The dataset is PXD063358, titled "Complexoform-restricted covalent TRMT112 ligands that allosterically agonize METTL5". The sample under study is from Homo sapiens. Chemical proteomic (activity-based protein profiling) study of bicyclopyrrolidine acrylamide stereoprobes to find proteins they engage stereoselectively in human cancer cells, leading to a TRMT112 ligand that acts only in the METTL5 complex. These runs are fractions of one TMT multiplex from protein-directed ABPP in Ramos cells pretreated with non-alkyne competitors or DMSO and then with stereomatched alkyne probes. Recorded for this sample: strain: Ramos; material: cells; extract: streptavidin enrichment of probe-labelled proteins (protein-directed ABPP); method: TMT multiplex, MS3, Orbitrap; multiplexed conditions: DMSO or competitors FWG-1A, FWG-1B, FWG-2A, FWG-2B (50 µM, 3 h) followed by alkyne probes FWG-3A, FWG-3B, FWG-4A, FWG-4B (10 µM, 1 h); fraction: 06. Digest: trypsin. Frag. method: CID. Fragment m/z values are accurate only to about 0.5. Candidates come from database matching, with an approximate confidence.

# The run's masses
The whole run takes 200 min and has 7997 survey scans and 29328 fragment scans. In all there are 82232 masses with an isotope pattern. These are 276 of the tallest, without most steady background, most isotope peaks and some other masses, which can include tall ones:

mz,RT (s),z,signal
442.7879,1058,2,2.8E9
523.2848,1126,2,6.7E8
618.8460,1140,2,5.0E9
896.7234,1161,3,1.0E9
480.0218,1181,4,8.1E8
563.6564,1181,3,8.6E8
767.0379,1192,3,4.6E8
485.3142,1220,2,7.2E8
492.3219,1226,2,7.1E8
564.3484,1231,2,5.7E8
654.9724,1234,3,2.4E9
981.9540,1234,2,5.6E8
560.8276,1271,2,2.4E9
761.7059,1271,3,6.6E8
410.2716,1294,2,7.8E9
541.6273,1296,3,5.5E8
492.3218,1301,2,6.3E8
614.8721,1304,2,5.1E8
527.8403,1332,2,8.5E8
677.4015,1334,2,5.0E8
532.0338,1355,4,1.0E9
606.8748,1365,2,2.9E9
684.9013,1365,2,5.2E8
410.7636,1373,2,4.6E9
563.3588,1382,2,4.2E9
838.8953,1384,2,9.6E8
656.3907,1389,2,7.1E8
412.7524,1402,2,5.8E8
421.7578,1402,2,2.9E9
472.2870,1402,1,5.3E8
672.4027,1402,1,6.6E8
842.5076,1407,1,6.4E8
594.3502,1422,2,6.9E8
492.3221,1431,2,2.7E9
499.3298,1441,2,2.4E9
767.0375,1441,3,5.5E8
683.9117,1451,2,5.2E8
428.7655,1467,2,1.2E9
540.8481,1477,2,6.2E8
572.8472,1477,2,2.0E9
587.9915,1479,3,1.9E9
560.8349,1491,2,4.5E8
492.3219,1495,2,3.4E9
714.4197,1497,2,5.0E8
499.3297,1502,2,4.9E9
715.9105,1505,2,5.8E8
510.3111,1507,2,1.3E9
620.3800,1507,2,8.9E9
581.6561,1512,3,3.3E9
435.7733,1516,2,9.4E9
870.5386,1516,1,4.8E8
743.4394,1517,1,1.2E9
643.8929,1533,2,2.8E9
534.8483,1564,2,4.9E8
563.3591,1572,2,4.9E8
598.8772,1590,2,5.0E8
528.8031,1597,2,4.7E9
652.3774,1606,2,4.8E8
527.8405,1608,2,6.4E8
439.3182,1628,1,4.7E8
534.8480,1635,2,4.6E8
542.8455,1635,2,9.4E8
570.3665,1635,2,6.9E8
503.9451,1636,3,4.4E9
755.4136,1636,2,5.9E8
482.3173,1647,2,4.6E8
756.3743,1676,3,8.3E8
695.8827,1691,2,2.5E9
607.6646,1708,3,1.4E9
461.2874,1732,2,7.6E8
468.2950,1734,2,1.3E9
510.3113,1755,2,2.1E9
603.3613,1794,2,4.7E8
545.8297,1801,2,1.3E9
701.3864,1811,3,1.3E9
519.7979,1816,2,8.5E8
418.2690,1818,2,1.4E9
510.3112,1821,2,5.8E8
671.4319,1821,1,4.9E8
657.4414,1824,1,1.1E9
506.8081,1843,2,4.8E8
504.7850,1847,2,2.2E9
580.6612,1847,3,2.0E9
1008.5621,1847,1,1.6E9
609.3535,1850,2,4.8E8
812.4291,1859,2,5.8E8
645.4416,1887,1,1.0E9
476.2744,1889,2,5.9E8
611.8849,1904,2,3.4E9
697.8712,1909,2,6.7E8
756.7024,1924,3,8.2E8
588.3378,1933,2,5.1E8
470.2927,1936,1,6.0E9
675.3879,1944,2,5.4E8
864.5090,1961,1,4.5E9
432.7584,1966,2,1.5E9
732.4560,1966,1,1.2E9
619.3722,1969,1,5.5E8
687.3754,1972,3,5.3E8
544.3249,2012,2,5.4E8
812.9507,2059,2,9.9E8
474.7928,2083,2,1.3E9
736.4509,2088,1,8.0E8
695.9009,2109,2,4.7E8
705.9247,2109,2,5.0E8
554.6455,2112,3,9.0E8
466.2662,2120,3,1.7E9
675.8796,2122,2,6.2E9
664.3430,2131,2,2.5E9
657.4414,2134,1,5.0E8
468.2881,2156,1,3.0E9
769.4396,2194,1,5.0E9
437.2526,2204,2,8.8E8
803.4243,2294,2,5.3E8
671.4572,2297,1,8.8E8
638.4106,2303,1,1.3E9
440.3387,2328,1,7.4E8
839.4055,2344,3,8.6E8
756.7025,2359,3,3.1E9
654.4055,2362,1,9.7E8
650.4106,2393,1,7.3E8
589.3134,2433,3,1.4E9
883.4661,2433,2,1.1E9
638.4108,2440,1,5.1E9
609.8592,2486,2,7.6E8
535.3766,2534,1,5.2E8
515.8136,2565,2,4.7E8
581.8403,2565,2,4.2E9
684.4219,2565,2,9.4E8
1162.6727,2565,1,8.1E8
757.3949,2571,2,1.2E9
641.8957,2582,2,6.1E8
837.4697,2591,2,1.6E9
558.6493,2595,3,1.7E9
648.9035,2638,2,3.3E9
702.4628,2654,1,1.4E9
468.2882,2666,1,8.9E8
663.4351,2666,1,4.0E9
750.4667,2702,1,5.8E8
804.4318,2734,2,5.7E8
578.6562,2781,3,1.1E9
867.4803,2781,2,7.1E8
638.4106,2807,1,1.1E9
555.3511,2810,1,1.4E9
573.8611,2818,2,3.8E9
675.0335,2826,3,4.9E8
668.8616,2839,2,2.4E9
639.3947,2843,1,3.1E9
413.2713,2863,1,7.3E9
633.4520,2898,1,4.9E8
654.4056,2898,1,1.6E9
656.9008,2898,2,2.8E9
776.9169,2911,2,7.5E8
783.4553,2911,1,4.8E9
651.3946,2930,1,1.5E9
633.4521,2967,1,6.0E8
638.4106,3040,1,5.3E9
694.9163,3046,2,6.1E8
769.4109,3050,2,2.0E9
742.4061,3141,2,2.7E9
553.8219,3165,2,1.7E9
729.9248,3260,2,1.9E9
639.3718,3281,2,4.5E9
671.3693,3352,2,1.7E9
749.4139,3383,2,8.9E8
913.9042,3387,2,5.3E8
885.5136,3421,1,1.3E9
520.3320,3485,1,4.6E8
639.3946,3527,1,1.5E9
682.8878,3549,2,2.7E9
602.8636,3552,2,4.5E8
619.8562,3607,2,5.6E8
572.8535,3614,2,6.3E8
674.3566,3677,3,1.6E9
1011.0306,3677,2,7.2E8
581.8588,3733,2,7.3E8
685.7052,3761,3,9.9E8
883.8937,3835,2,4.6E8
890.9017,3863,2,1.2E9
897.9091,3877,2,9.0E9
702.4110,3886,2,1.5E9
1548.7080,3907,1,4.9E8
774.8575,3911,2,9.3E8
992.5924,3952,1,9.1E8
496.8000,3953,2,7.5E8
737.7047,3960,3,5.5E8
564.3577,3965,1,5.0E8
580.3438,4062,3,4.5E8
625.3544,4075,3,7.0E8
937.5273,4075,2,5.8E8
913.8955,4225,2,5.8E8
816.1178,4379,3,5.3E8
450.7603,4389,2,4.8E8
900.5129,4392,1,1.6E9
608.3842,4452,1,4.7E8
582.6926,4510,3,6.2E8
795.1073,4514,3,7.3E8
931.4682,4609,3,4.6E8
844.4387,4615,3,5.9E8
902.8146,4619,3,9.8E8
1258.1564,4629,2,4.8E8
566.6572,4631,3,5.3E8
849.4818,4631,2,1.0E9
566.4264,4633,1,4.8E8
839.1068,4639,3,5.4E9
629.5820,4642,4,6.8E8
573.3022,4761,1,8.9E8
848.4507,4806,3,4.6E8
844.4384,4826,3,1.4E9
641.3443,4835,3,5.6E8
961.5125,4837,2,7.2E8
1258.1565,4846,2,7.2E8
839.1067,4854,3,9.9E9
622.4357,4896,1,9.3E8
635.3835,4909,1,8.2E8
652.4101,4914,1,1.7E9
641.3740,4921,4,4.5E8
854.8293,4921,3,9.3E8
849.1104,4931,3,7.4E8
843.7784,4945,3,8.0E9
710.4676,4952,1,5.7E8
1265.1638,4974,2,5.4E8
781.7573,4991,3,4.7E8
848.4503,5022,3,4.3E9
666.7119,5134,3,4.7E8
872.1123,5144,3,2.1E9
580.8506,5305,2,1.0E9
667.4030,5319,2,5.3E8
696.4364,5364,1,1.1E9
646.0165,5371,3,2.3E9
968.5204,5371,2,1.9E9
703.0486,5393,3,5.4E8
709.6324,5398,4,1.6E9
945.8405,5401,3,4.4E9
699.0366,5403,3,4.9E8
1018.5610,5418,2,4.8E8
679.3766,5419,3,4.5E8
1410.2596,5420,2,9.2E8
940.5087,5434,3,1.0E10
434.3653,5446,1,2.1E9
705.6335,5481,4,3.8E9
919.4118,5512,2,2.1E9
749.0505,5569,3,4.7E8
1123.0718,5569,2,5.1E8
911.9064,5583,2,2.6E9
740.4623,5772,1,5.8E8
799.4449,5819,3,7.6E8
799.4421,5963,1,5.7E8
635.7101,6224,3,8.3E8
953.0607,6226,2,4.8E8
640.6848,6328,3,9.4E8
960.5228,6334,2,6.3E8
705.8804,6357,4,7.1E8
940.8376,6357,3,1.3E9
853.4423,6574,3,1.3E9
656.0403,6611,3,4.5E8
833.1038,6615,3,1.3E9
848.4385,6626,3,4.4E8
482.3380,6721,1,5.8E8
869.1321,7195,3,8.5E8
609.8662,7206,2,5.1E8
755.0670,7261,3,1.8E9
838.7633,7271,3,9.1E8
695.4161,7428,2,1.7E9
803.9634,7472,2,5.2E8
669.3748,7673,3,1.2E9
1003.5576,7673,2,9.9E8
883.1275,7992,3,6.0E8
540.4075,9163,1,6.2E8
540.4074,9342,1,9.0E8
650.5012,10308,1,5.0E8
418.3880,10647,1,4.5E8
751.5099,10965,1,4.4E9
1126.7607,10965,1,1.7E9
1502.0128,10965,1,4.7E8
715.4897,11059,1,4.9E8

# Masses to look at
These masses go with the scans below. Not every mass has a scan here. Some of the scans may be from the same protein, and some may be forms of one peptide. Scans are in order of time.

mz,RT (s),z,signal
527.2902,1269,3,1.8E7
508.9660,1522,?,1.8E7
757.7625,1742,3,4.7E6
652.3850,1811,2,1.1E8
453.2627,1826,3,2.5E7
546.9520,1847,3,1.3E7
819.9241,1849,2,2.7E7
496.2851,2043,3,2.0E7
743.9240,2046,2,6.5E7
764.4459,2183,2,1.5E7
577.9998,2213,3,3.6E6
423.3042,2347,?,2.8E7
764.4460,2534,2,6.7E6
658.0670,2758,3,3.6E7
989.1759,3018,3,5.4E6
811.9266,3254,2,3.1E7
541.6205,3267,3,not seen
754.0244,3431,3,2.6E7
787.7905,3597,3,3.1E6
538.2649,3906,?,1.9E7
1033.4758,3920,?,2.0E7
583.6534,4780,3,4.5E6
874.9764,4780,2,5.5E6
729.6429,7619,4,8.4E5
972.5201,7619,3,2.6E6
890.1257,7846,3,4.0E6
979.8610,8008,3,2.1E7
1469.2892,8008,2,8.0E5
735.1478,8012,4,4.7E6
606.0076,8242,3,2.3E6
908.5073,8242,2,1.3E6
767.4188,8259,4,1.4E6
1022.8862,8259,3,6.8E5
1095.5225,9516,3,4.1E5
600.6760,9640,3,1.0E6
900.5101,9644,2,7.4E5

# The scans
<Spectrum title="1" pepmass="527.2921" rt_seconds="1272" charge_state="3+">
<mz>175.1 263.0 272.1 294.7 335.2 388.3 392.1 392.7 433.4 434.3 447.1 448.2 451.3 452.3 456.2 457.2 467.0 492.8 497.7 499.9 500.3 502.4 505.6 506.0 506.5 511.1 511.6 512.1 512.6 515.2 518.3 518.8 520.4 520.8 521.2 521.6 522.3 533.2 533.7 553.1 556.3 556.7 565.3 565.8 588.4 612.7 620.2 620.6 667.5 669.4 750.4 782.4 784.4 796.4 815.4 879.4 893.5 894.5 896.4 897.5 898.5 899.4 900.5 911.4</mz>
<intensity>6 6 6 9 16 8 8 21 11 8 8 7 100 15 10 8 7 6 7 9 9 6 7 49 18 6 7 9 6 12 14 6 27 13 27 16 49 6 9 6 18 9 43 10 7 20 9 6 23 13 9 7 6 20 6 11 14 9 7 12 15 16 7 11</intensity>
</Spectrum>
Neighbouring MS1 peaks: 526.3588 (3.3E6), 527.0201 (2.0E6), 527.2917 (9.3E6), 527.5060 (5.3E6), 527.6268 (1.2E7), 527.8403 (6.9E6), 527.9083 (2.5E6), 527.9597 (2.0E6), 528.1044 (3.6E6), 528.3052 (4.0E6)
Peak assignments:
y1 +K[TMTpro] 451.3
y2 +A 522.3
y3 +M[Oxidation] 669.4
y3 2+ 335.2
y4 +D 784.4
y4 2+ 392.7
b2 +SK[TMTpro] 520.4
b3 +F 667.5
b4 +E 796.4
b5 +D 911.4
b5 2+ 456.2
b7 2+ +M[Oxidation]A 565.3
y1-H2O 433.4
b2-H2O 502.4
b5-H2O 893.5
b6-H2O 2+ 520.8
b7-H2O 2+ 556.3
y1 M+1 452.3
b5-H2O M+1 894.5
Best hit: SK[TMTpro]FEDM[Oxidation]AK[TMTpro] [confident]
From: High mobility group protein B2 (HMGB2, P26583)

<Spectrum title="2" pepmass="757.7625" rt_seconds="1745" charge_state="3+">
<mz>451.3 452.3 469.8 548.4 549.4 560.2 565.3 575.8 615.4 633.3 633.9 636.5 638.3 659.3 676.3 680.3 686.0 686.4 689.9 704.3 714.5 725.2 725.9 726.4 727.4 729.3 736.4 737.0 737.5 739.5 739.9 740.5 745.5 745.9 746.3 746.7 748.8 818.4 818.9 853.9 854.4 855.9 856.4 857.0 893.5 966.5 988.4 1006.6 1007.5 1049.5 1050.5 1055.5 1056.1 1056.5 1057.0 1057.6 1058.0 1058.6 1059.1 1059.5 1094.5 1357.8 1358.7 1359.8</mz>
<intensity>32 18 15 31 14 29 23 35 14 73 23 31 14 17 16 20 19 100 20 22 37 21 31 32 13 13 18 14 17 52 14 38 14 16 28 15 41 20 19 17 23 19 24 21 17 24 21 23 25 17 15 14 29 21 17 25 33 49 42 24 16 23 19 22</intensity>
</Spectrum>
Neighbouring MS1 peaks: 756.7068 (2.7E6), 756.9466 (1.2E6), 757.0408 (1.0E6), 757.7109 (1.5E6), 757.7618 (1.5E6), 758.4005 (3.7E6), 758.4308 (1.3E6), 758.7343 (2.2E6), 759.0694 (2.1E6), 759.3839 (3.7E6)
Peak assignments:
y1 +K[TMTpro] 451.3
y2 +N 565.3
y3 +A 636.5
y5 +QE 893.5
y6 +L 1006.6
b3 2+ +[TMTpro]-SK[TMTpro]N 469.8
b5 2+ +PD 575.8
b6 2+ +D 633.3
b7 2+ +L 689.9
b9 2+ +QE 818.4
b10 2+ +A 854.4
Best hit: [TMTpro]-SK[TMTpro]NPDDLQEANK[TMTpro] [confident]
From: ADP-ribosylation factor-binding protein GGA3 (GGA3, Q9NZ52)

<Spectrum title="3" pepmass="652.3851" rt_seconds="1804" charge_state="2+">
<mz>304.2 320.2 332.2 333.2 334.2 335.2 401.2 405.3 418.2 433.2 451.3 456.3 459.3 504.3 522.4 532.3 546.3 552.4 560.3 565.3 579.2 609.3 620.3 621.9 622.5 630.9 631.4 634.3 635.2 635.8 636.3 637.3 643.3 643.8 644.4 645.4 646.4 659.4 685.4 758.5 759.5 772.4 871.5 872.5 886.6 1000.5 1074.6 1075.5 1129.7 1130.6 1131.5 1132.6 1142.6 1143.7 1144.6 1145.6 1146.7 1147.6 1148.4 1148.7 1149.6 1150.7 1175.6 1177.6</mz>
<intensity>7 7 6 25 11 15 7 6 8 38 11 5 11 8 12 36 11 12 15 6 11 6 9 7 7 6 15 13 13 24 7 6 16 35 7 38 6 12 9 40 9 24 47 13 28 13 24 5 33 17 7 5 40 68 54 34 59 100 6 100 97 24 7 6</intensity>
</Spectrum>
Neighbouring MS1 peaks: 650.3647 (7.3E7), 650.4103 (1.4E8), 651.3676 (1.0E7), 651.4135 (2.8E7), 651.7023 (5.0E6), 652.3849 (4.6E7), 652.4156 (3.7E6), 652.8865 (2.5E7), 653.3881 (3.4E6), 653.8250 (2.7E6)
Peak assignments:
y2 +ER 304.2
y3 +N 418.2
y4 +Q 546.3
y5 +L 659.4
y6 +L 772.4
y7 +V 871.5
b1 +[TMTpro]-Q 433.2
b2 +V 532.3
b3 +L 645.4
b4 +L 758.5
b5 +Q 886.6
b6 +N 1000.5
b7 +E 1129.7
y3-NH3 401.2
a1 405.3
a2 504.3
parent-H2O 2+ 643.8
b3 M+1 646.4
b4 M+1 759.5
y7 M+1 872.5
b7 M+1 1130.6
Best hit: [TMTpro]-QVLLQNER [confident]
From: Inositol 1,4,5-triphosphate receptor associated 2 (IRAG2, Q12912)

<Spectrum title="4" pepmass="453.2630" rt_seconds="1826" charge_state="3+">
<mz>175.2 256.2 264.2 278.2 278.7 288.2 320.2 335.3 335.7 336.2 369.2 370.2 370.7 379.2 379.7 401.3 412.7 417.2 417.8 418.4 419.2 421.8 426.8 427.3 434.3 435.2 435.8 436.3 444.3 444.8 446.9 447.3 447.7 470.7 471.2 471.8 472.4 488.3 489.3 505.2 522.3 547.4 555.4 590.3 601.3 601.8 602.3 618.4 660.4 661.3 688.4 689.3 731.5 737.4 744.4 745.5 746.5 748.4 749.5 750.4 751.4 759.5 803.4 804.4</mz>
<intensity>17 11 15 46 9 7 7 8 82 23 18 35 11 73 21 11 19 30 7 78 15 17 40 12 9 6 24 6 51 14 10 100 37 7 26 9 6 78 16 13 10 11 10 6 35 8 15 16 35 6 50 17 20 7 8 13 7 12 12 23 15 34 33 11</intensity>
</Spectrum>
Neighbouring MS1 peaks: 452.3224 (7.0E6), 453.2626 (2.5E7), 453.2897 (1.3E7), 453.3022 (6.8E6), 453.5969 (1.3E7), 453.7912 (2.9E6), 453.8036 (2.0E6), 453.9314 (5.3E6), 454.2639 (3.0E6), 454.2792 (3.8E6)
Peak assignments:
y1 +R 175.2
y3 +IE 417.2
y4 +A 488.3
y5 +L 601.3
y6 +S 688.4
y7 +D 803.4
y8 2+ +H 470.7
b1 +[TMTpro]-L 418.4
b2 +H 555.4
b2 2+ 278.2
b4 2+ +DS 379.2
b5 2+ +L 435.8
b4-H2O 2+ 370.2
b5-H2O 2+ 426.8
parent-H2O 3+ 447.3
b1 M+1 419.2
y4 M+1 489.3
y6 M+1 689.3
y7 M+1 804.4
Best hit: [TMTpro]-LHDSLAIER [confident]
From: Signal peptidase complex subunit 2 (SPCS2, Q15005)

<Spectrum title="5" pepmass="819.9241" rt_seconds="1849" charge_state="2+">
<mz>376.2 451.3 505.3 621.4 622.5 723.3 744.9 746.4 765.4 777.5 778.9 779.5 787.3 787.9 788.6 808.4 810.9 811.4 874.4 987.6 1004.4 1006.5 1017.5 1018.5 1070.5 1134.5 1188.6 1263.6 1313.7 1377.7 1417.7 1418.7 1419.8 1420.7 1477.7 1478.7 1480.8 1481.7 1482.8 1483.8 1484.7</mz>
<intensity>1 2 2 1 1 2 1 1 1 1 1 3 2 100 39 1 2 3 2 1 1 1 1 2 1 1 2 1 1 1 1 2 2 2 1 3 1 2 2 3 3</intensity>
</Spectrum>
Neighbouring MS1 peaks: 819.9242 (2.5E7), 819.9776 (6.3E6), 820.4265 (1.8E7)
Peak assignments: -
Best hit: [TMTpro]-AEM[Oxidation]LGAINQESR [probable]
From: Inositol 1,4,5-triphosphate receptor associated 2 (IRAG2, Q12912)

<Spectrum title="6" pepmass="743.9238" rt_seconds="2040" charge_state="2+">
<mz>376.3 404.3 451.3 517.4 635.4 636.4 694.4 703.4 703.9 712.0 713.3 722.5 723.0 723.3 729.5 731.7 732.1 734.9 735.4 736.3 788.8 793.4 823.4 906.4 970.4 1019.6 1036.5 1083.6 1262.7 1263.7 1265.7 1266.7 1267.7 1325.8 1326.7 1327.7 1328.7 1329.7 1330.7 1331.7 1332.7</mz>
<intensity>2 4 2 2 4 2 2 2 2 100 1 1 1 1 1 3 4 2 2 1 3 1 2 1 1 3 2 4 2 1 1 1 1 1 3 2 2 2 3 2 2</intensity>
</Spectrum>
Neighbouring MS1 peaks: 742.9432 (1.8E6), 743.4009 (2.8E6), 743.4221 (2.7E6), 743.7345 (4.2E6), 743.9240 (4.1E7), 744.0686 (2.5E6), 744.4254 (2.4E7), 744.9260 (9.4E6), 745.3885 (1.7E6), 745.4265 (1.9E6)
Peak assignments:
y1 +K[TMTpro] 451.3
y3 +NE 694.4
y6 +LM[Oxidation]E 1083.6
b1 +[TMTpro]-V 404.3
b4 +LM[Oxidation]E 793.4
b6 +NE 1036.5
b6-NH3 1019.6
parent-H2O 2+ 734.9
Best hit: [TMTpro]-VLM[Oxidation]ENEK[TMTpro] [probable]
From: Cyclin-dependent kinase 9 (CDK9, P50750)

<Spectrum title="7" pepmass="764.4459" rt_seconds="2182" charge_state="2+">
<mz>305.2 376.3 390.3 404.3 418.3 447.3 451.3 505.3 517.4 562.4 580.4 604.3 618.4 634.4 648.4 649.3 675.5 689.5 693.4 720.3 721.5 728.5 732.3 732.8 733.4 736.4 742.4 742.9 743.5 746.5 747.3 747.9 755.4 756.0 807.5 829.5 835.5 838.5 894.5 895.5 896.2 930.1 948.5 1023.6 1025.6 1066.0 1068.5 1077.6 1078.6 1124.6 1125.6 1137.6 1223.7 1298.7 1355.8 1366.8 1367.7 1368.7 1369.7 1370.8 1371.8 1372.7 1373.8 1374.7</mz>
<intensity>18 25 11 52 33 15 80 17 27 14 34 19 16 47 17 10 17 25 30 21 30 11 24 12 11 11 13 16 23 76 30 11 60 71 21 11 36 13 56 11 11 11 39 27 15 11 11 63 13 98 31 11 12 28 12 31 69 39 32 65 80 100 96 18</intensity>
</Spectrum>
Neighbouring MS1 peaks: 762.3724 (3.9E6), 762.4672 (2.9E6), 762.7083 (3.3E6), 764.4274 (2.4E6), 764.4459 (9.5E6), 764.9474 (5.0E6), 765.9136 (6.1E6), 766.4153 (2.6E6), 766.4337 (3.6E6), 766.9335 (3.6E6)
Peak assignments:
y1 +K[TMTpro] 451.3
y2 +E 580.4
y3 +L 693.4
y4 +N 807.5
y5 +S 894.5
y6 +E 1023.6
y7 +T 1124.6
b1 +[TMTpro]-V 404.3
b2 +T 505.3
b3 +E 634.4
b4 +S 721.5
b5 +N 835.5
b6 +L 948.5
b7 +E 1077.6
y2-H2O 562.4
y3-H2O 675.5
a1 376.3
parent-H2O 2+ 755.4
y5 M+1 895.5
b7 M+1 1078.6
y7 M+1 1125.6
Best hit: [TMTpro]-VTESNLEK[TMTpro] [confident]
From: Telomere-associated protein RIF1 (RIF1, Q5UIP0)

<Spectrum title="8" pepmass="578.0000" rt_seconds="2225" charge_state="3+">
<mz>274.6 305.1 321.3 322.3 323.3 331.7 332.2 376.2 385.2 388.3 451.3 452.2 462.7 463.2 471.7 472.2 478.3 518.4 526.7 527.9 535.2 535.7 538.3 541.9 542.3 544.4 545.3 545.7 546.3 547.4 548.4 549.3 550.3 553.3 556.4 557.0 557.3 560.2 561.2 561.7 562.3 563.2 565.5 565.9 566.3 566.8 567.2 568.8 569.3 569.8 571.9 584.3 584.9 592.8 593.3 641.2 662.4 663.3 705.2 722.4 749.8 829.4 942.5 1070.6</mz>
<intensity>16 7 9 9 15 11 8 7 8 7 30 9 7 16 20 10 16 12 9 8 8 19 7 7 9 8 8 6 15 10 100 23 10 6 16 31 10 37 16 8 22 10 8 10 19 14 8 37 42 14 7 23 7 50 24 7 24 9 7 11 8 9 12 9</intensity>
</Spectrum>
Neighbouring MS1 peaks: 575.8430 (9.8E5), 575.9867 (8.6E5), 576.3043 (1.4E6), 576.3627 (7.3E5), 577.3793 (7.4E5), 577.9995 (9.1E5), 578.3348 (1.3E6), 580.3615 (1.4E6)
Peak assignments:
y1 +K[TMTpro] 451.3
y2 +P 548.4
y2 2+ 274.6
y3 +N 662.4
y3 2+ 331.7
y7 2+ 538.3
b1 +[TMTpro]-A 376.2
b2 +S 463.2
b3 +P 560.2
b6 +PGD 829.4
b7 +L 942.5
b7 2+ 471.7
b8 +Q 1070.6
b8 2+ 535.7
b9 2+ +N 592.8
b10 2+ +P 641.2
b3-H2O 542.3
b7-H2O 2+ 462.7
b8-H2O 2+ 526.7
y2 M+1 549.3
b3 M+1 561.2
y3 M+1 663.3
Best hit: [TMTpro]-ASPPGDLQNPK[TMTpro] [confident]
From: DNA fragmentation factor subunit alpha (DFFA, O00273)

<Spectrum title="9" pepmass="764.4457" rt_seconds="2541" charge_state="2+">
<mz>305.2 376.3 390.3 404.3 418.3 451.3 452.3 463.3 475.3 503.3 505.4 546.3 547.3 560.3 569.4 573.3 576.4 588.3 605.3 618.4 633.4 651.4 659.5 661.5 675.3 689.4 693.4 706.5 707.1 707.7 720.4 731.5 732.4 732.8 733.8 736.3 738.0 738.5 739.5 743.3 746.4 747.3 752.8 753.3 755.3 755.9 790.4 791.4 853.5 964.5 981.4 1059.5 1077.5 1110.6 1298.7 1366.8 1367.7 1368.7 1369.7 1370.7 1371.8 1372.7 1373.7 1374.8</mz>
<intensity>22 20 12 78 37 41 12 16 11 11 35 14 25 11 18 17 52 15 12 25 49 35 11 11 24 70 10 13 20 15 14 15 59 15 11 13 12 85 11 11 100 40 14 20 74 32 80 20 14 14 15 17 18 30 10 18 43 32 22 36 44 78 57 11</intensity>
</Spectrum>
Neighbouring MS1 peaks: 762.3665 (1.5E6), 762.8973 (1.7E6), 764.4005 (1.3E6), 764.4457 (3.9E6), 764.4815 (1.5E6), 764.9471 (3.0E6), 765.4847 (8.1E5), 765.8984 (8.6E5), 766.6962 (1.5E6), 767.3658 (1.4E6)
Peak assignments:
y1 +K[TMTpro] 451.3
y3 +SL 651.4
y4 +S 738.5
y5 +D 853.5
y6 +Q 981.4
y7 +E 1110.6
b1 +[TMTpro]-L 418.3
b2 +E 547.3
b3 +Q 675.3
b4 +D 790.4
b6 +SS 964.5
b7 +L 1077.5
y3-H2O 633.4
b7-H2O 1059.5
a1 390.3
parent-H2O 2+ 755.3
y1 M+1 452.3
y4 M+1 739.5
b4 M+1 791.4
Best hit: [TMTpro]-LEQDSSLK[TMTpro] [confident]
From: Putative ribosome-binding factor A, mitochondrial (RBFA, Q8N0V3)

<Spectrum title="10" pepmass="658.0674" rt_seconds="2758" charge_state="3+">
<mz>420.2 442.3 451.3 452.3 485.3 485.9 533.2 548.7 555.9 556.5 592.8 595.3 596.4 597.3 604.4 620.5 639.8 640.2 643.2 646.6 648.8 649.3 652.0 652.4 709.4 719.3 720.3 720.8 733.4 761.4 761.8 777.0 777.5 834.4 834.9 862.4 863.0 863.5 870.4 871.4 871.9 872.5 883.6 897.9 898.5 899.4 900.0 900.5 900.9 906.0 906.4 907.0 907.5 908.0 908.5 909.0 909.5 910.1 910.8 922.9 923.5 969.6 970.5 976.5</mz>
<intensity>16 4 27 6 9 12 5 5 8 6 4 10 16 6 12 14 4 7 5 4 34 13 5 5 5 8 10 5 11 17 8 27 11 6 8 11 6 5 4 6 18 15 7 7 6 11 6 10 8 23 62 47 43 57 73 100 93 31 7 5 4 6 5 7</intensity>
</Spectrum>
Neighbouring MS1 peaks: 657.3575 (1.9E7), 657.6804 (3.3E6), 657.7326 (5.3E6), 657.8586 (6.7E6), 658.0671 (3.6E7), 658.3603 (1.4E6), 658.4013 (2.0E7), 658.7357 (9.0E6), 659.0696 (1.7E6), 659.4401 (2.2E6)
Peak assignments:
y1 +K[TMTpro] 451.3
y2 +K[TMTpro] 883.6
y2 2+ 442.3
y4 2+ +NL 555.9
y5 2+ +E 620.5
y7 2+ +AE 720.3
y8 2+ +L 777.0
b1 +[TMTpro]-D 420.2
b3 +LA 604.4
b4 +E 733.4
b5 +E 862.4
b6 +N 976.5
b8 2+ +LK[TMTpro] 761.4
y1 M+1 452.3
Best hit: [TMTpro]-DLAEENLK[TMTpro]K[TMTpro] [probable]
From: Inositol 1,4,5-triphosphate receptor associated 2 (IRAG2, Q12912)

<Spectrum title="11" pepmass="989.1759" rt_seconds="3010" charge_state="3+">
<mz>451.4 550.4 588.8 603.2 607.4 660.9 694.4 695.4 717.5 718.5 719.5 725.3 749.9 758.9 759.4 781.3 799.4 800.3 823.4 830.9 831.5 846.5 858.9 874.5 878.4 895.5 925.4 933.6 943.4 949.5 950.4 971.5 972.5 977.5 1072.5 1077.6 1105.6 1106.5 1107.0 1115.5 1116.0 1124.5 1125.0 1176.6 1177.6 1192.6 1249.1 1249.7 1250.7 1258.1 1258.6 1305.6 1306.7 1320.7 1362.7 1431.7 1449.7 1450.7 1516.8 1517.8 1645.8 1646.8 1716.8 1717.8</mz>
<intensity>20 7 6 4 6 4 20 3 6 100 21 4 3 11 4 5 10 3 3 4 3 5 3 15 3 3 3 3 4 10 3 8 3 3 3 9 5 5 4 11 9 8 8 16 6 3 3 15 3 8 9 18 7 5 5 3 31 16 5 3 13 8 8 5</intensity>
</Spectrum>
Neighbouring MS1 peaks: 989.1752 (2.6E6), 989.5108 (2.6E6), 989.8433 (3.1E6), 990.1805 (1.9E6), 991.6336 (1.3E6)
Peak assignments:
y1 +K[TMTpro] 451.4
y2 +V 550.4
y4 +PA 718.5
y5 +Q 846.5
y6 +S 933.6
y8 +DG 1105.6
y9 +S 1192.6
y10 +G 1249.7
y11 +A 1320.7
y11 2+ 660.9
y13 +PV 1516.8
y13 2+ 758.9
y15 2+ +GS 830.9
y16 2+ +E 895.5
b3 +[TMTpro]-AC[Carbamidomethyl]A 607.4
b4 +S 694.4
b6 +PS 878.4
b7 +A 949.5
b8 +Q 1077.6
b9 +V 1176.6
b10 +E 1305.6
b11 +G 1362.7
b12 +S 1449.7
b12 2+ 725.3
b14 +PV 1645.8
b14 2+ 823.4
b15 +A 1716.8
b15 2+ 858.9
b21 2+ 1124.5
b24 2+ +PAV 1258.6
y13-H2O 2+ 749.9
b12-H2O 1431.7
b21-H2O 2+ 1115.5
b24-H2O 2+ 1249.1
b4 M+1 695.4
y4 M+1 719.5
b7 M+1 950.4
b9 M+1 1177.6
y10 M+1 1250.7
b10 M+1 1306.7
b12 M+1 1450.7
y13 M+1 1517.8
b14 M+1 1646.8
b15 M+1 1717.8
Best hit: [TMTpro]-AC[Carbamidomethyl]ASPSAQVEGSPVAGSDGSQPAVK[TMTpro] [confident]
From: Leucine-rich repeat and WD repeat-containing protein 1 (LRWD1, Q9UFC0)

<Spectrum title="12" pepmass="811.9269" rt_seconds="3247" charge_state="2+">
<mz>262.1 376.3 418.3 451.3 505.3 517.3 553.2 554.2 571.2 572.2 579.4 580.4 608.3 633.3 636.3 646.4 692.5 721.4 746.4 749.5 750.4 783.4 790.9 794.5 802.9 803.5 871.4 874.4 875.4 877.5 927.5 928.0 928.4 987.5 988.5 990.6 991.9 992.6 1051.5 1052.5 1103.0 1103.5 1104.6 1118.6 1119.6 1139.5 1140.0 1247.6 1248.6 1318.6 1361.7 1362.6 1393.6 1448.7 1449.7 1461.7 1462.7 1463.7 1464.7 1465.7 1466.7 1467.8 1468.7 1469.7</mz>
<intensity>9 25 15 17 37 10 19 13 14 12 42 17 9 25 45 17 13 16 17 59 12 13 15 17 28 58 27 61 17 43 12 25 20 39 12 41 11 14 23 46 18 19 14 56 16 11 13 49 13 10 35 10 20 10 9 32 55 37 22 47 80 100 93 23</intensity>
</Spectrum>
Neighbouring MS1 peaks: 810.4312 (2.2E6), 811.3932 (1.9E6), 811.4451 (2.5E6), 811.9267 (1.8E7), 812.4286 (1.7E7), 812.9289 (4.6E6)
Peak assignments:
y2 +SR 262.1
y5 +NQE 633.3
y6 +I 746.4
y8 +GA 874.4
y9 +L 987.5
y10 +M 1118.6
y11 +E 1247.6
b1 +[TMTpro]-A 376.3
b2 +E 505.3
b3 +M 636.3
b4 +L 749.5
b6 +GA 877.5
b7 +I 990.6
b10 +NQE 1361.7
b11 +S 1448.7
a3 608.3
a4 721.4
parent-H2O 2+ 802.9
b4 M+1 750.4
y8 M+1 875.4
y9 M+1 988.5
y10 M+1 1119.6
y11 M+1 1248.6
b10 M+1 1362.6
b11 M+1 1449.7
Best hit: [TMTpro]-AEMLGAINQESR [confident]
From: Inositol 1,4,5-triphosphate receptor associated 2 (IRAG2, Q12912)

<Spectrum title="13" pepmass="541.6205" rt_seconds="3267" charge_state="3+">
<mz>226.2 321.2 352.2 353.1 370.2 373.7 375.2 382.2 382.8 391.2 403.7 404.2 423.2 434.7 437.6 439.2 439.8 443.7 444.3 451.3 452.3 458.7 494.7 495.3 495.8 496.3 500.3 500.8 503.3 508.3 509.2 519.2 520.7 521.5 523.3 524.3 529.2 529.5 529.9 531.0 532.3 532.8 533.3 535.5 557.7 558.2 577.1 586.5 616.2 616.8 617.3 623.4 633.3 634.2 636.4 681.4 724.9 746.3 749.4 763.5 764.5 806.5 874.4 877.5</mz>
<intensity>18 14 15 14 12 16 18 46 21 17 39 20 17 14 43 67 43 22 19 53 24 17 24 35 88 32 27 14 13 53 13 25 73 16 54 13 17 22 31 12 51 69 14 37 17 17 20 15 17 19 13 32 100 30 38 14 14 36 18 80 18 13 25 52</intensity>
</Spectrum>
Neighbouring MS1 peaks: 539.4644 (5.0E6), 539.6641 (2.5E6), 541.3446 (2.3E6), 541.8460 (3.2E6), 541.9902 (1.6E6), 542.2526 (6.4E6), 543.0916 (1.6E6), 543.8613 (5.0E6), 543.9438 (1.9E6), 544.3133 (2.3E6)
Same neutral mass as scan 12, in a different charge state and at about the same time. The peaks in common include scan 12's b3, b4, b6, y5, y6 and y8.
Peak assignments:
y3 +ESR 391.2
y4 +Q 519.2
y5 +N 633.3
y6 +I 746.3
y6 2+ 373.7
y8 +GA 874.4
y8 2+ 437.6
y9 2+ +L 494.7
b3 +[TMTpro]-AEM 636.4
b4 +L 749.4
b5 +G 806.5
b6 +A 877.5
b6 2+ 439.2
b7 2+ +I 495.8
b9 2+ +NQ 616.8
b10 2+ +E 681.4
b11 2+ +S 724.9
y5-NH3 616.2
y5 M+1 634.2
Best hit: [TMTpro]-AEMLGAINQESR [confident]
From: Inositol 1,4,5-triphosphate receptor associated 2 (IRAG2, Q12912)

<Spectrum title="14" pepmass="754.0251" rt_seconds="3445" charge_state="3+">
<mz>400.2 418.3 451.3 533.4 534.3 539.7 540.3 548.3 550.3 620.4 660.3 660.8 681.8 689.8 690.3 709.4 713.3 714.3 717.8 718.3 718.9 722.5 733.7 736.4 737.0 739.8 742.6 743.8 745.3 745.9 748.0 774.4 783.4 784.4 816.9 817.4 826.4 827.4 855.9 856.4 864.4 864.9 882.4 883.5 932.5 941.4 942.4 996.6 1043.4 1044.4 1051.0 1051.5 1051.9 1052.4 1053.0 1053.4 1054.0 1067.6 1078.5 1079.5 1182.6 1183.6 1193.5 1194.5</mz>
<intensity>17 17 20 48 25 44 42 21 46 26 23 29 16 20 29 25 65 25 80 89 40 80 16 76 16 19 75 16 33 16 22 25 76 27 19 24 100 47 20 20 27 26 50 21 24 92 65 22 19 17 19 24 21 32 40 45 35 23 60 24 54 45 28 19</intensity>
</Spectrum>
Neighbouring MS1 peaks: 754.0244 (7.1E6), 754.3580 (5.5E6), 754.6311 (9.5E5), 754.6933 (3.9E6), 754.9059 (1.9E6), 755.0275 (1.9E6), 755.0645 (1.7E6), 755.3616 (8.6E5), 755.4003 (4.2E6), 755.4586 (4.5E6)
Peak assignments:
y4 550.3
y5 +Y 713.3
y6 +L 826.4
y7 +D 941.4
y8 +H 1078.5
y8 2+ 539.7
y9 +D 1193.5
y11 2+ +NA 689.8
y12 2+ +V 739.8
y14 2+ +SY 864.4
b1 +[TMTpro]-L 418.3
b2 +D 533.4
b3 +S 620.4
b4 +Y 783.4
b5 +V 882.4
b6 +N 996.6
b7 +A 1067.6
b8 +D 1182.6
b9 2+ +H 660.8
b10 2+ +D 718.3
b11 2+ +L 774.4
b15 2+ 1043.4
parent-H2O 3+ 748.0
y5 M+1 714.3
b4 M+1 784.4
y6 M+1 827.4
b5 M+1 883.5
y7 M+1 942.4
y8 M+1 1079.5
b8 M+1 1183.6
y9 M+1 1194.5
Best hit: [TMTpro]-LDSYVNADHDLYC[Carbamidomethyl]NTR [confident]
From: Gem-associated protein 8 (GEMIN8, Q9NWZ8)

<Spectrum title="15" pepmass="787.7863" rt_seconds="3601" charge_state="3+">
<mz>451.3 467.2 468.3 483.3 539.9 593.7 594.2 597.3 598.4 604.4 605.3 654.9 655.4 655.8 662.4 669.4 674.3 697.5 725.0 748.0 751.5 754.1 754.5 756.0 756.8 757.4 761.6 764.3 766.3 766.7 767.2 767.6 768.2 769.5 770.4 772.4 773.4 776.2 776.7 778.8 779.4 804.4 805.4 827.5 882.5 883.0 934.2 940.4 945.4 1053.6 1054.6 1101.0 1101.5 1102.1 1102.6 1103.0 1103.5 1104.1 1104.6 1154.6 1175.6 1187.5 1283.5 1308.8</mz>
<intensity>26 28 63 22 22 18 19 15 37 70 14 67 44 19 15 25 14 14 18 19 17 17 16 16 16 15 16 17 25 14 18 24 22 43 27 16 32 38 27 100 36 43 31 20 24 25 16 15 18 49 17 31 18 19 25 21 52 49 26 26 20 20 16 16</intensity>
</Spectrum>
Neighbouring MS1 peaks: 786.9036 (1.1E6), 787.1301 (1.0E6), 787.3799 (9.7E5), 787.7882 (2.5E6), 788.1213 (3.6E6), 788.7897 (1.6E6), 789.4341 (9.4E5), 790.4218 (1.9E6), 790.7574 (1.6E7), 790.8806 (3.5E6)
Peak assignments:
y1 +K[TMTpro] 451.3
y2 +F 598.4
y4 +ND 827.5
y6 +PE 1053.6
y7 +T 1154.6
y8 +E 1283.5
b3 2+ +[TMTpro]-EK[TMTpro]V 483.3
b4 2+ +I 539.9
b5 2+ +E 604.4
b6 +T 1308.8
b6 2+ 654.9
b8 2+ +PE 768.2
b10 2+ +ND 883.0
y6 M+1 1054.6
Best hit: [TMTpro]-EK[TMTpro]VIETPENDFK[TMTpro] [confident]
From: Nuclear speckle splicing regulatory protein 1 (NSRP1, Q9H0G5)

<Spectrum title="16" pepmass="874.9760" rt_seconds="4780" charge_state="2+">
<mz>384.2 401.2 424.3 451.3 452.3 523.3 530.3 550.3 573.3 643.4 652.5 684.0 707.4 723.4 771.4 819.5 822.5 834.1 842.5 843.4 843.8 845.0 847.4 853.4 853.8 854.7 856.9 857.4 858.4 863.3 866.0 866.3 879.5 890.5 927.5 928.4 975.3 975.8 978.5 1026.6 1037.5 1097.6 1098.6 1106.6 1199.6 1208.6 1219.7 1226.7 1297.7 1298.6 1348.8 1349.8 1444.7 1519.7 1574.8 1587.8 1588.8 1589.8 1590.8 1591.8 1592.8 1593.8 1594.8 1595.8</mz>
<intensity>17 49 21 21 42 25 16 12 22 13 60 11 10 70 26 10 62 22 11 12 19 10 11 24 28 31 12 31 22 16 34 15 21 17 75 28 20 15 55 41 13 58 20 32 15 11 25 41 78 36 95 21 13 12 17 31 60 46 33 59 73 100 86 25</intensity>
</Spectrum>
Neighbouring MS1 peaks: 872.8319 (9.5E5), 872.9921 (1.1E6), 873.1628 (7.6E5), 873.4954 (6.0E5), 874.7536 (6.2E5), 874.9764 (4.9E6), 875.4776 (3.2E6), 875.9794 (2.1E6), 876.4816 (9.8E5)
Peak assignments:
y3 +PER 401.2
y4 +E 530.3
y5 +L 643.4
y6 +Q 771.4
y8 +GV 927.5
y9 +V 1026.6
y10 +A 1097.6
y11 +E 1226.7
y12 +A 1297.7
b1 +[TMTpro]-F 452.3
b2 +A 523.3
b3 +E 652.5
b4 +A 723.4
b5 +V 822.5
b6 +G 879.5
b7 +V 978.5
b8 +Q 1106.6
b9 +L 1219.7
b10 +E 1348.8
b12 +PE 1574.8
y3-NH3 384.2
y7-NH3 853.4
y11-H2O 1208.6
a1 424.3
parent-H2O 2+ 866.0
y8 M+1 928.4
y10 M+1 1098.6
y12 M+1 1298.6
b10 M+1 1349.8
Best hit: [TMTpro]-FAEAVGVQLEPER [confident]
From: Rho GTPase-activating protein 30 (ARHGAP30, Q7Z6I6)

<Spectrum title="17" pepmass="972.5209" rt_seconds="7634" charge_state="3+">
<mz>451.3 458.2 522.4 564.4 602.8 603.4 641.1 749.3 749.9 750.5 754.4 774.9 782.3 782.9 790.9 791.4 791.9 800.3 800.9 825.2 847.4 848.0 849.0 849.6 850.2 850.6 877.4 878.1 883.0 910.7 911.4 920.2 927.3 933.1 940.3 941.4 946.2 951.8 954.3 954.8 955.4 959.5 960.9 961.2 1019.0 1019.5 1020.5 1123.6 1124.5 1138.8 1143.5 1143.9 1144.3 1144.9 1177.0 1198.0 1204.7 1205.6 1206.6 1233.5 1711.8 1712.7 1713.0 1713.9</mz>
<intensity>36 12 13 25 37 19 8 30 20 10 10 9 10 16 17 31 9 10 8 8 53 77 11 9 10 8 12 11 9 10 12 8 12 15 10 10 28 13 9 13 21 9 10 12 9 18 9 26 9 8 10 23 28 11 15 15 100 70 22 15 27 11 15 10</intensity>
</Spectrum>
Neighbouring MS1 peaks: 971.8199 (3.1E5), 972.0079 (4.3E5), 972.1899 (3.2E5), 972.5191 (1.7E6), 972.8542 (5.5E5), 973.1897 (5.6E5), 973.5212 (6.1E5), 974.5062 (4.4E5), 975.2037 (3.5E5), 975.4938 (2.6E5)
Peak assignments:
y1 +K[TMTpro] 451.3
y2 +L 564.4
y5 +GDI 849.6
y8 +PEE 1204.7
y8 2+ 602.8
y11 2+ +YTI 791.4
y14 2+ +NPN 954.3
b7 1123.6
b10 2+ +PNY 749.3
b12 +TI 1711.8
b18 2+ 1177.0
b12-H2O 2+ 847.4
b7 M+1 1124.5
y8 M+1 1205.6
b12 M+1 1712.7
Best hit: [TMTpro]-VVYDLDNPNYTIPEEGDILK[TMTpro] [probable]
From: Cytosolic carboxypeptidase 1 (AGTPBP1, Q9UPW5)

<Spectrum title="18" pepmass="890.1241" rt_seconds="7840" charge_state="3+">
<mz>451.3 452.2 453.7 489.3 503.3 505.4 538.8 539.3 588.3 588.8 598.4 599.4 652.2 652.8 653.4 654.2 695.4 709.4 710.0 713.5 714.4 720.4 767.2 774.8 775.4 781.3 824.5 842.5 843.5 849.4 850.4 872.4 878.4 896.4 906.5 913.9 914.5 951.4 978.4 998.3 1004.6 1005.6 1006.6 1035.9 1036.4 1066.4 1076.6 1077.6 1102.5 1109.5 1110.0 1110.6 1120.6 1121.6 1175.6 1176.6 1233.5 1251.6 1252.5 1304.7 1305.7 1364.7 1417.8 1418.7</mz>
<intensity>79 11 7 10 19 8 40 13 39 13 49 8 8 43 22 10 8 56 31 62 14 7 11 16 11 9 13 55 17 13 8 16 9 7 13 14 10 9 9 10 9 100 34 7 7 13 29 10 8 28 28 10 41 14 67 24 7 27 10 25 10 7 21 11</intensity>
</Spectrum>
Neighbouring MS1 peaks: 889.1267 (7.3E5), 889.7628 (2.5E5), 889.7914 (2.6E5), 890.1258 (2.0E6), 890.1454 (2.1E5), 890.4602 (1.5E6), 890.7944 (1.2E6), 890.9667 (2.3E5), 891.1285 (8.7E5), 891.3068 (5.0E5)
Peak assignments:
y1 +K[TMTpro] 451.3
y2 +F 598.4
y3 +D 713.5
y4 +E 842.5
y6 +DY 1120.6
y7 +M 1251.6
y8 +I 1364.7
b2 +[TMTpro]-SL 505.4
b4 +SQ 720.4
b5 +E 849.4
b6 +G 906.5
b6 2+ 453.7
b8 +VA 1076.6
b8 2+ 538.8
b9 +V 1175.6
b9 2+ 588.3
b10 +E 1304.7
b10 2+ 652.8
b11 +I 1417.8
b11 2+ 709.4
b12 2+ +M 774.8
b14 2+ +DY 913.9
b15 2+ +E 978.4
b16 2+ +D 1035.9
b17 2+ +F 1109.5
y3-H2O 695.4
y4-H2O 824.5
y6-H2O 1102.5
y7-H2O 1233.5
y5 2+ or b7 2+ 503.3
b7 or y5 1005.6
y1 M+1 452.2
y2 M+1 599.4
y3 M+1 714.4
y4 M+1 843.5
b5 M+1 850.4
b8 M+1 1077.6
y6 M+1 1121.6
b9 M+1 1176.6
y7 M+1 1252.5
b10 M+1 1305.7
b11 M+1 1418.7
Best hit: [TMTpro]-SLSQEGVAVEIMDYEDFK[TMTpro] [confident]
From: DNA dC->dU-editing enzyme APOBEC-3C (APOBEC3C, Q9NRW3)

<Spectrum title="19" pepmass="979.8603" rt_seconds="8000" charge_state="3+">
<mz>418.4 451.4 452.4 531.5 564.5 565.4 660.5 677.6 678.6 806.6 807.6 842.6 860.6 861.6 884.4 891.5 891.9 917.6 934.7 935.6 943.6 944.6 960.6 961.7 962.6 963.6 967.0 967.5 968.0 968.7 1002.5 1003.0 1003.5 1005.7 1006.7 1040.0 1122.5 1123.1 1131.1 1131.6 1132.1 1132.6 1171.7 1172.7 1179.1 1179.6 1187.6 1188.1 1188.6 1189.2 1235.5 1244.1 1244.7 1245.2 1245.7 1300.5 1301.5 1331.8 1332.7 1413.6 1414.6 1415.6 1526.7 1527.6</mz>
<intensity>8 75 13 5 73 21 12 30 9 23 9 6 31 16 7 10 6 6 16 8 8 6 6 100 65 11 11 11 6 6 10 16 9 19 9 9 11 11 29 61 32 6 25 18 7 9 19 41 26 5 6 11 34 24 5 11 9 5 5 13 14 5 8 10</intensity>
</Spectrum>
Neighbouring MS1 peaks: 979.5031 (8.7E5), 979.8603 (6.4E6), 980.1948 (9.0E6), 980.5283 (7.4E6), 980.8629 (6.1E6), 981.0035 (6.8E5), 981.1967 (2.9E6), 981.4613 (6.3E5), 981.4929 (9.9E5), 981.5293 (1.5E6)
Peak assignments:
y1 +K[TMTpro] 451.4
y2 +I 564.5
y3 +I 677.6
y4 +E 806.6
y5 +Q 934.7
y6 +A 1005.7
b1 +[TMTpro]-L 418.4
b2 +L 531.5
b3 +E 660.5
b5 +SL 860.6
b6 +T 961.7
b8 +PL 1171.7
b9 +C[Carbamidomethyl] 1331.8
b14 2+ 967.0
b15 2+ +A 1002.5
b18 2+ +QEI 1187.6
b19 2+ +I 1244.1
y5-NH3 917.6
b5-H2O 842.6
b6-H2O 943.6
y1 M+1 452.4
y2 M+1 565.4
y3 M+1 678.6
y4 M+1 807.6
b5 M+1 861.6
y5 M+1 935.6
b6-H2O M+1 944.6
b6 M+1 962.6
y6 M+1 1006.7
b8 M+1 1172.7
b9 M+1 1332.7
Best hit: [TMTpro]-LLESLTPLC[Carbamidomethyl]EDDNQAQEIIK[TMTpro] [confident]
From: Inositol 1,4,5-triphosphate receptor associated 2 (IRAG2, Q12912)

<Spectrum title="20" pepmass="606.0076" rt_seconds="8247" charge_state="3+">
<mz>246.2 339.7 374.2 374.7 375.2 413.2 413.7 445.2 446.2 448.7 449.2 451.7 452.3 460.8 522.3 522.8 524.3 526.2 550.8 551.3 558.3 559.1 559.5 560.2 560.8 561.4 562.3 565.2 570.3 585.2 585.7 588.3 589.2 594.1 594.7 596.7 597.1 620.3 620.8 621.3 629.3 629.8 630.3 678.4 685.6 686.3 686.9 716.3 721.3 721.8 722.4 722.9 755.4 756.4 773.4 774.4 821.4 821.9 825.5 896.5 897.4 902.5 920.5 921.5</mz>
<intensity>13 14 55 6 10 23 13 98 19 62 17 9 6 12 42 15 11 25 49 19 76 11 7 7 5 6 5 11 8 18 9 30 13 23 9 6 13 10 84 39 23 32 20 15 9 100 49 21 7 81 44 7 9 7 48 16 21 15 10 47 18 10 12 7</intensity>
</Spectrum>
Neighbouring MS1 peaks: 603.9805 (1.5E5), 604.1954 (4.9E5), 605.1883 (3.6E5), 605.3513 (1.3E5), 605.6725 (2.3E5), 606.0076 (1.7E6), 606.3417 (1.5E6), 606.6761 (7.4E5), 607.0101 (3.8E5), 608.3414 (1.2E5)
Peak assignments:
y2 +AR 246.2
y3 +Q 374.2
y4 +A 445.2
y5 +L 558.3
y6 +A 629.3
y7 +S 716.3
y8 +G 773.4
y9 +F 920.5
y9 2+ 460.8
y11 2+ +FA 570.3
b1 +[TMTpro]-M[Oxidation] 452.3
b2 +I 565.2
b3 +L 678.4
b4 +F 825.5
b5 +A 896.5
b7 2+ +FG 550.8
b9 2+ +SA 629.8
b10 2+ +L 686.3
b11 2+ +A 721.8
b13 2+ +QA 821.4
y9-H2O 902.5
y11-H2O 2+ 560.8
b9-H2O 2+ 620.8
y4 M+1 446.2
y5 M+1 559.1
y8 M+1 774.4
b5 M+1 897.4
y9 M+1 921.5
Best hit: [TMTpro]-M[Oxidation]ILFAFGSALAQAR [confident]
From: Large ribosomal subunit protein mL37 (MRPL37, Q9BZE1)

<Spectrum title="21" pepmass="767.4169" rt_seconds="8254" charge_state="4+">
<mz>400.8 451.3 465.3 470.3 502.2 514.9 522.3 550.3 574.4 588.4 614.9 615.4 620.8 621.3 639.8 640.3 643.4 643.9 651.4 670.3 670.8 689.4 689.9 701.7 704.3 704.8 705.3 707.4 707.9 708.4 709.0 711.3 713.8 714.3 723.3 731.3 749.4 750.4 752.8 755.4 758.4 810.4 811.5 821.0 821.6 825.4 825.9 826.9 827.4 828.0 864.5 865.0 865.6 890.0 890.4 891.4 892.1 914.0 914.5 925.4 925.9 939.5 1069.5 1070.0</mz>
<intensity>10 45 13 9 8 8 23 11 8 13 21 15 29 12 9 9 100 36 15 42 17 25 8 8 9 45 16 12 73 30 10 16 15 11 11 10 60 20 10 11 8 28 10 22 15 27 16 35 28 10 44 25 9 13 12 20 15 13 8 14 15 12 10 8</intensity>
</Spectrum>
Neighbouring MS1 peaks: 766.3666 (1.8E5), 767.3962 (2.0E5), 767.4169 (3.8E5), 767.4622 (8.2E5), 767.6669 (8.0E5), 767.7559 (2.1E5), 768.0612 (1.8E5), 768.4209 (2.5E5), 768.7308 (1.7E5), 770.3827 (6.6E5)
Peak assignments:
y1 +K[TMTpro] 451.3
y2 +H 588.4
y9 2+ 643.4
y10 2+ +E 707.9
y12 2+ +LL 821.0
y13 2+ +S 864.5
y14 2+ +V 914.0
b3 +[TMTpro]-AYT 640.3
b4 +A 711.3
b5 +V 810.4
b6 +E 939.5
b11 2+ 713.8
b13 2+ +LL 826.9
b14 2+ +E 891.4
b18 2+ 1069.5
b11-H2O 2+ 704.8
b5 M+1 811.5
Best hit: [TMTpro]-AYTAVEGDEVSLLEGEAVEVIHK[TMTpro] [confident]
From: Putative neutrophil cytosol factor 1B (NCF1B, A6NI72) (or a close relative)

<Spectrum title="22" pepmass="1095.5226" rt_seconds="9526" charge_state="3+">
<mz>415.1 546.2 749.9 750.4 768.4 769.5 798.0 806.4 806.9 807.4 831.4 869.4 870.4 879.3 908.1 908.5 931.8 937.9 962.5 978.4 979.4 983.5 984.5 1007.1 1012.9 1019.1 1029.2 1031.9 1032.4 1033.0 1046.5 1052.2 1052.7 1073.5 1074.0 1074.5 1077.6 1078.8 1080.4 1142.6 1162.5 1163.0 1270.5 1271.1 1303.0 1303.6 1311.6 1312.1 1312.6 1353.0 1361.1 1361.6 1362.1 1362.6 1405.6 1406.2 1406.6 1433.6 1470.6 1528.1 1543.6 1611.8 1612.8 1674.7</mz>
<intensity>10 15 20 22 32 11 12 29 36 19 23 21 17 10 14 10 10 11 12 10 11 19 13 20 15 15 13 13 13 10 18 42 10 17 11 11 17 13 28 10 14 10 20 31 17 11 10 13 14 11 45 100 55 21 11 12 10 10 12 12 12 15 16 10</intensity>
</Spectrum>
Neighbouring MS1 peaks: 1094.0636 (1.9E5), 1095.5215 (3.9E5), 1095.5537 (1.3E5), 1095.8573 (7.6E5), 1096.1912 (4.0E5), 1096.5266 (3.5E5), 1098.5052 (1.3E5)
Peak assignments:
y5 546.2
y9 962.5
b4 768.4
b5 +T 869.4
b6 +N 983.5
b12 1611.8
b15 2+ +C[Carbamidomethyl]YQ 1031.9
b17 2+ +IF 1162.5
b19 2+ +DT 1270.5
b22 2+ +TVA 1405.6
b24 2+ +ED 1528.1
b4-H2O 750.4
b20-H2O 2+ 1311.6
b21-H2O 2+ 1361.6
b23 2+ or a11 1470.6
b4 M+1 769.5
b6 M+1 984.5
b12 M+1 1612.8
Best hit: [TMTpro]-SYNVTNGTDNQIC[Carbamidomethyl]YQIFDTTVAEDVI [possible]
From: Protection of telomeres protein 1 (POT1, Q9NUX5), if the peptide is right

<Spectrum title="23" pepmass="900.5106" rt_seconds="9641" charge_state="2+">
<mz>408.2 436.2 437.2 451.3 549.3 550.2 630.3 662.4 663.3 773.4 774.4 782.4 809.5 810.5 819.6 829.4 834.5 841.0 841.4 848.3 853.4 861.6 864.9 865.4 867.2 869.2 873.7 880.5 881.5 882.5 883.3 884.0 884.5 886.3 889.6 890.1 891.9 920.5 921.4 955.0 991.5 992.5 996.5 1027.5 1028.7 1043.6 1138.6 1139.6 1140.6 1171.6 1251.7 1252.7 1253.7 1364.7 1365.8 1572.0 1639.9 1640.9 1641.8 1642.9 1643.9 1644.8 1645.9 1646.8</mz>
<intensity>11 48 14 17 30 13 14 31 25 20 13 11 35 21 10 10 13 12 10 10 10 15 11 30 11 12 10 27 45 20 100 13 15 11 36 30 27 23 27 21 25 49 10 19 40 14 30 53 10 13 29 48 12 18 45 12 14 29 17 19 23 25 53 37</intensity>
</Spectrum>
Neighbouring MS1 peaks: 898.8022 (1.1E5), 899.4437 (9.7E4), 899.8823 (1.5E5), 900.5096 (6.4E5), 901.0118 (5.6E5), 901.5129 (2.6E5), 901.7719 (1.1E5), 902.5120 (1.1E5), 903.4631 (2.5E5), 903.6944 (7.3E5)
Relative to scan 20, the neutral mass is about 15.99 Da lighter. Recurring here: scan 20's y8 and y9. Shifted by that mass: that scan's b1 to 436.2, b2 to 549.3, b3 to 662.4, b4 to 809.5, b5 to 880.5.
Peak assignments:
y8 773.4
y9 +F 920.5
y10 +A 991.5
y11 +F 1138.6
y12 +L 1251.7
y13 +I 1364.7
b1 +[TMTpro]-M 436.2
b2 +I 549.3
b3 +L 662.4
b4 +F 809.5
b5 +A 880.5
b6 +F 1027.5
b8 +GS 1171.6
a1 408.2
b1 M+1 437.2
b2 M+1 550.2
b4 M+1 810.5
Best hit: [TMTpro]-MILFAFGSALAQAR [confident]
From: Large ribosomal subunit protein mL37 (MRPL37, Q9BZE1)

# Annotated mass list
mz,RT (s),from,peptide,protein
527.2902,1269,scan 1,SK[TMTpro]FEDM[Oxidation]AK[TMTpro],HMGB2
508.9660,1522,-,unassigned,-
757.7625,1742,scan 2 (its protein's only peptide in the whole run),[TMTpro]-SK[TMTpro]NPDDLQEANK[TMTpro],GGA3 (rests on one peptide)
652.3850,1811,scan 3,[TMTpro]-QVLLQNER,IRAG2
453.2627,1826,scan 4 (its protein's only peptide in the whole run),[TMTpro]-LHDSLAIER,SPCS2 (rests on one peptide)
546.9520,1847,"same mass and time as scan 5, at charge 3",[TMTpro]-AEM[Oxidation]LGAINQESR,IRAG2
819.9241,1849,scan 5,[TMTpro]-AEM[Oxidation]LGAINQESR,IRAG2
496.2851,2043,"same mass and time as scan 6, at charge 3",[TMTpro]-VLM[Oxidation]ENEK[TMTpro],CDK9
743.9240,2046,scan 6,[TMTpro]-VLM[Oxidation]ENEK[TMTpro],CDK9
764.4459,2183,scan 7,[TMTpro]-VTESNLEK[TMTpro],RIF1
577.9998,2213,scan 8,[TMTpro]-ASPPGDLQNPK[TMTpro],DFFA
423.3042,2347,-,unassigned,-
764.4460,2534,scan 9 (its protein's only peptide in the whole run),[TMTpro]-LEQDSSLK[TMTpro],RBFA (rests on one peptide)
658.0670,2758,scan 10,[TMTpro]-DLAEENLK[TMTpro]K[TMTpro],IRAG2
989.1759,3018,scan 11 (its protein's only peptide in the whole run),[TMTpro]-AC[Carbamidomethyl]ASPSAQVEGSPVAGSDGSQPAVK[TMTpro],LRWD1 (rests on one peptide)
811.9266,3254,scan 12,[TMTpro]-AEMLGAINQESR,IRAG2
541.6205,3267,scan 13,[TMTpro]-AEMLGAINQESR,IRAG2
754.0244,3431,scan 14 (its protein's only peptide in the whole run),[TMTpro]-LDSYVNADHDLYC[Carbamidomethyl]NTR,GEMIN8 (rests on one peptide)
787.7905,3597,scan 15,[TMTpro]-EK[TMTpro]VIETPENDFK[TMTpro],NSRP1
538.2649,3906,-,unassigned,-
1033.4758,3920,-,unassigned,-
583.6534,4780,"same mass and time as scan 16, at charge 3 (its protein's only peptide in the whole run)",[TMTpro]-FAEAVGVQLEPER,ARHGAP30 (rests on one peptide)
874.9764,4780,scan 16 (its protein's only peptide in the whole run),[TMTpro]-FAEAVGVQLEPER,ARHGAP30 (rests on one peptide)
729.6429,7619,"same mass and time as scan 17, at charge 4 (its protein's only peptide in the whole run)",[TMTpro]-VVYDLDNPNYTIPEEGDILK[TMTpro],AGTPBP1 (rests on one peptide)
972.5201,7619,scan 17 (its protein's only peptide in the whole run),[TMTpro]-VVYDLDNPNYTIPEEGDILK[TMTpro],AGTPBP1 (rests on one peptide)
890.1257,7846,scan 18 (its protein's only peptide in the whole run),[TMTpro]-SLSQEGVAVEIMDYEDFK[TMTpro],APOBEC3C (rests on one peptide)
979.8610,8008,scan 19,[TMTpro]-LLESLTPLC[Carbamidomethyl]EDDNQAQEIIK[TMTpro],IRAG2
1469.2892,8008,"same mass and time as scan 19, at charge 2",[TMTpro]-LLESLTPLC[Carbamidomethyl]EDDNQAQEIIK[TMTpro],IRAG2
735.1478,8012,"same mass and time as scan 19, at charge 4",[TMTpro]-LLESLTPLC[Carbamidomethyl]EDDNQAQEIIK[TMTpro],IRAG2
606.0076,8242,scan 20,[TMTpro]-M[Oxidation]ILFAFGSALAQAR,MRPL37
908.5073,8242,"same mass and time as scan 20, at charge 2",[TMTpro]-M[Oxidation]ILFAFGSALAQAR,MRPL37
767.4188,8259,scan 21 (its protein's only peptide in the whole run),[TMTpro]-AYTAVEGDEVSLLEGEAVEVIHK[TMTpro],NCF1B (or a close relative) (rests on one peptide)
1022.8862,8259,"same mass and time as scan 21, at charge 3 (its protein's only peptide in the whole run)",[TMTpro]-AYTAVEGDEVSLLEGEAVEVIHK[TMTpro],NCF1B (or a close relative) (rests on one peptide)
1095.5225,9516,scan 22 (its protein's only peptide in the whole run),[TMTpro]-SYNVTNGTDNQIC[Carbamidomethyl]YQIFDTTVAEDVI (uncertain),"POT1, if the peptide is right (rests on one peptide)"
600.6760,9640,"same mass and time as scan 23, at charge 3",[TMTpro]-MILFAFGSALAQAR,MRPL37
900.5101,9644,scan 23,[TMTpro]-MILFAFGSALAQAR,MRPL37

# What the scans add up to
- Scans 3, 5, 10, 12, 13 and 19: 4 peptides of Inositol 1,4,5-triphosphate receptor associated 2 (IRAG2, Q12912). These scans cover residues 240-248, 256-275, 295-306 and 337-344 of its 555 residues.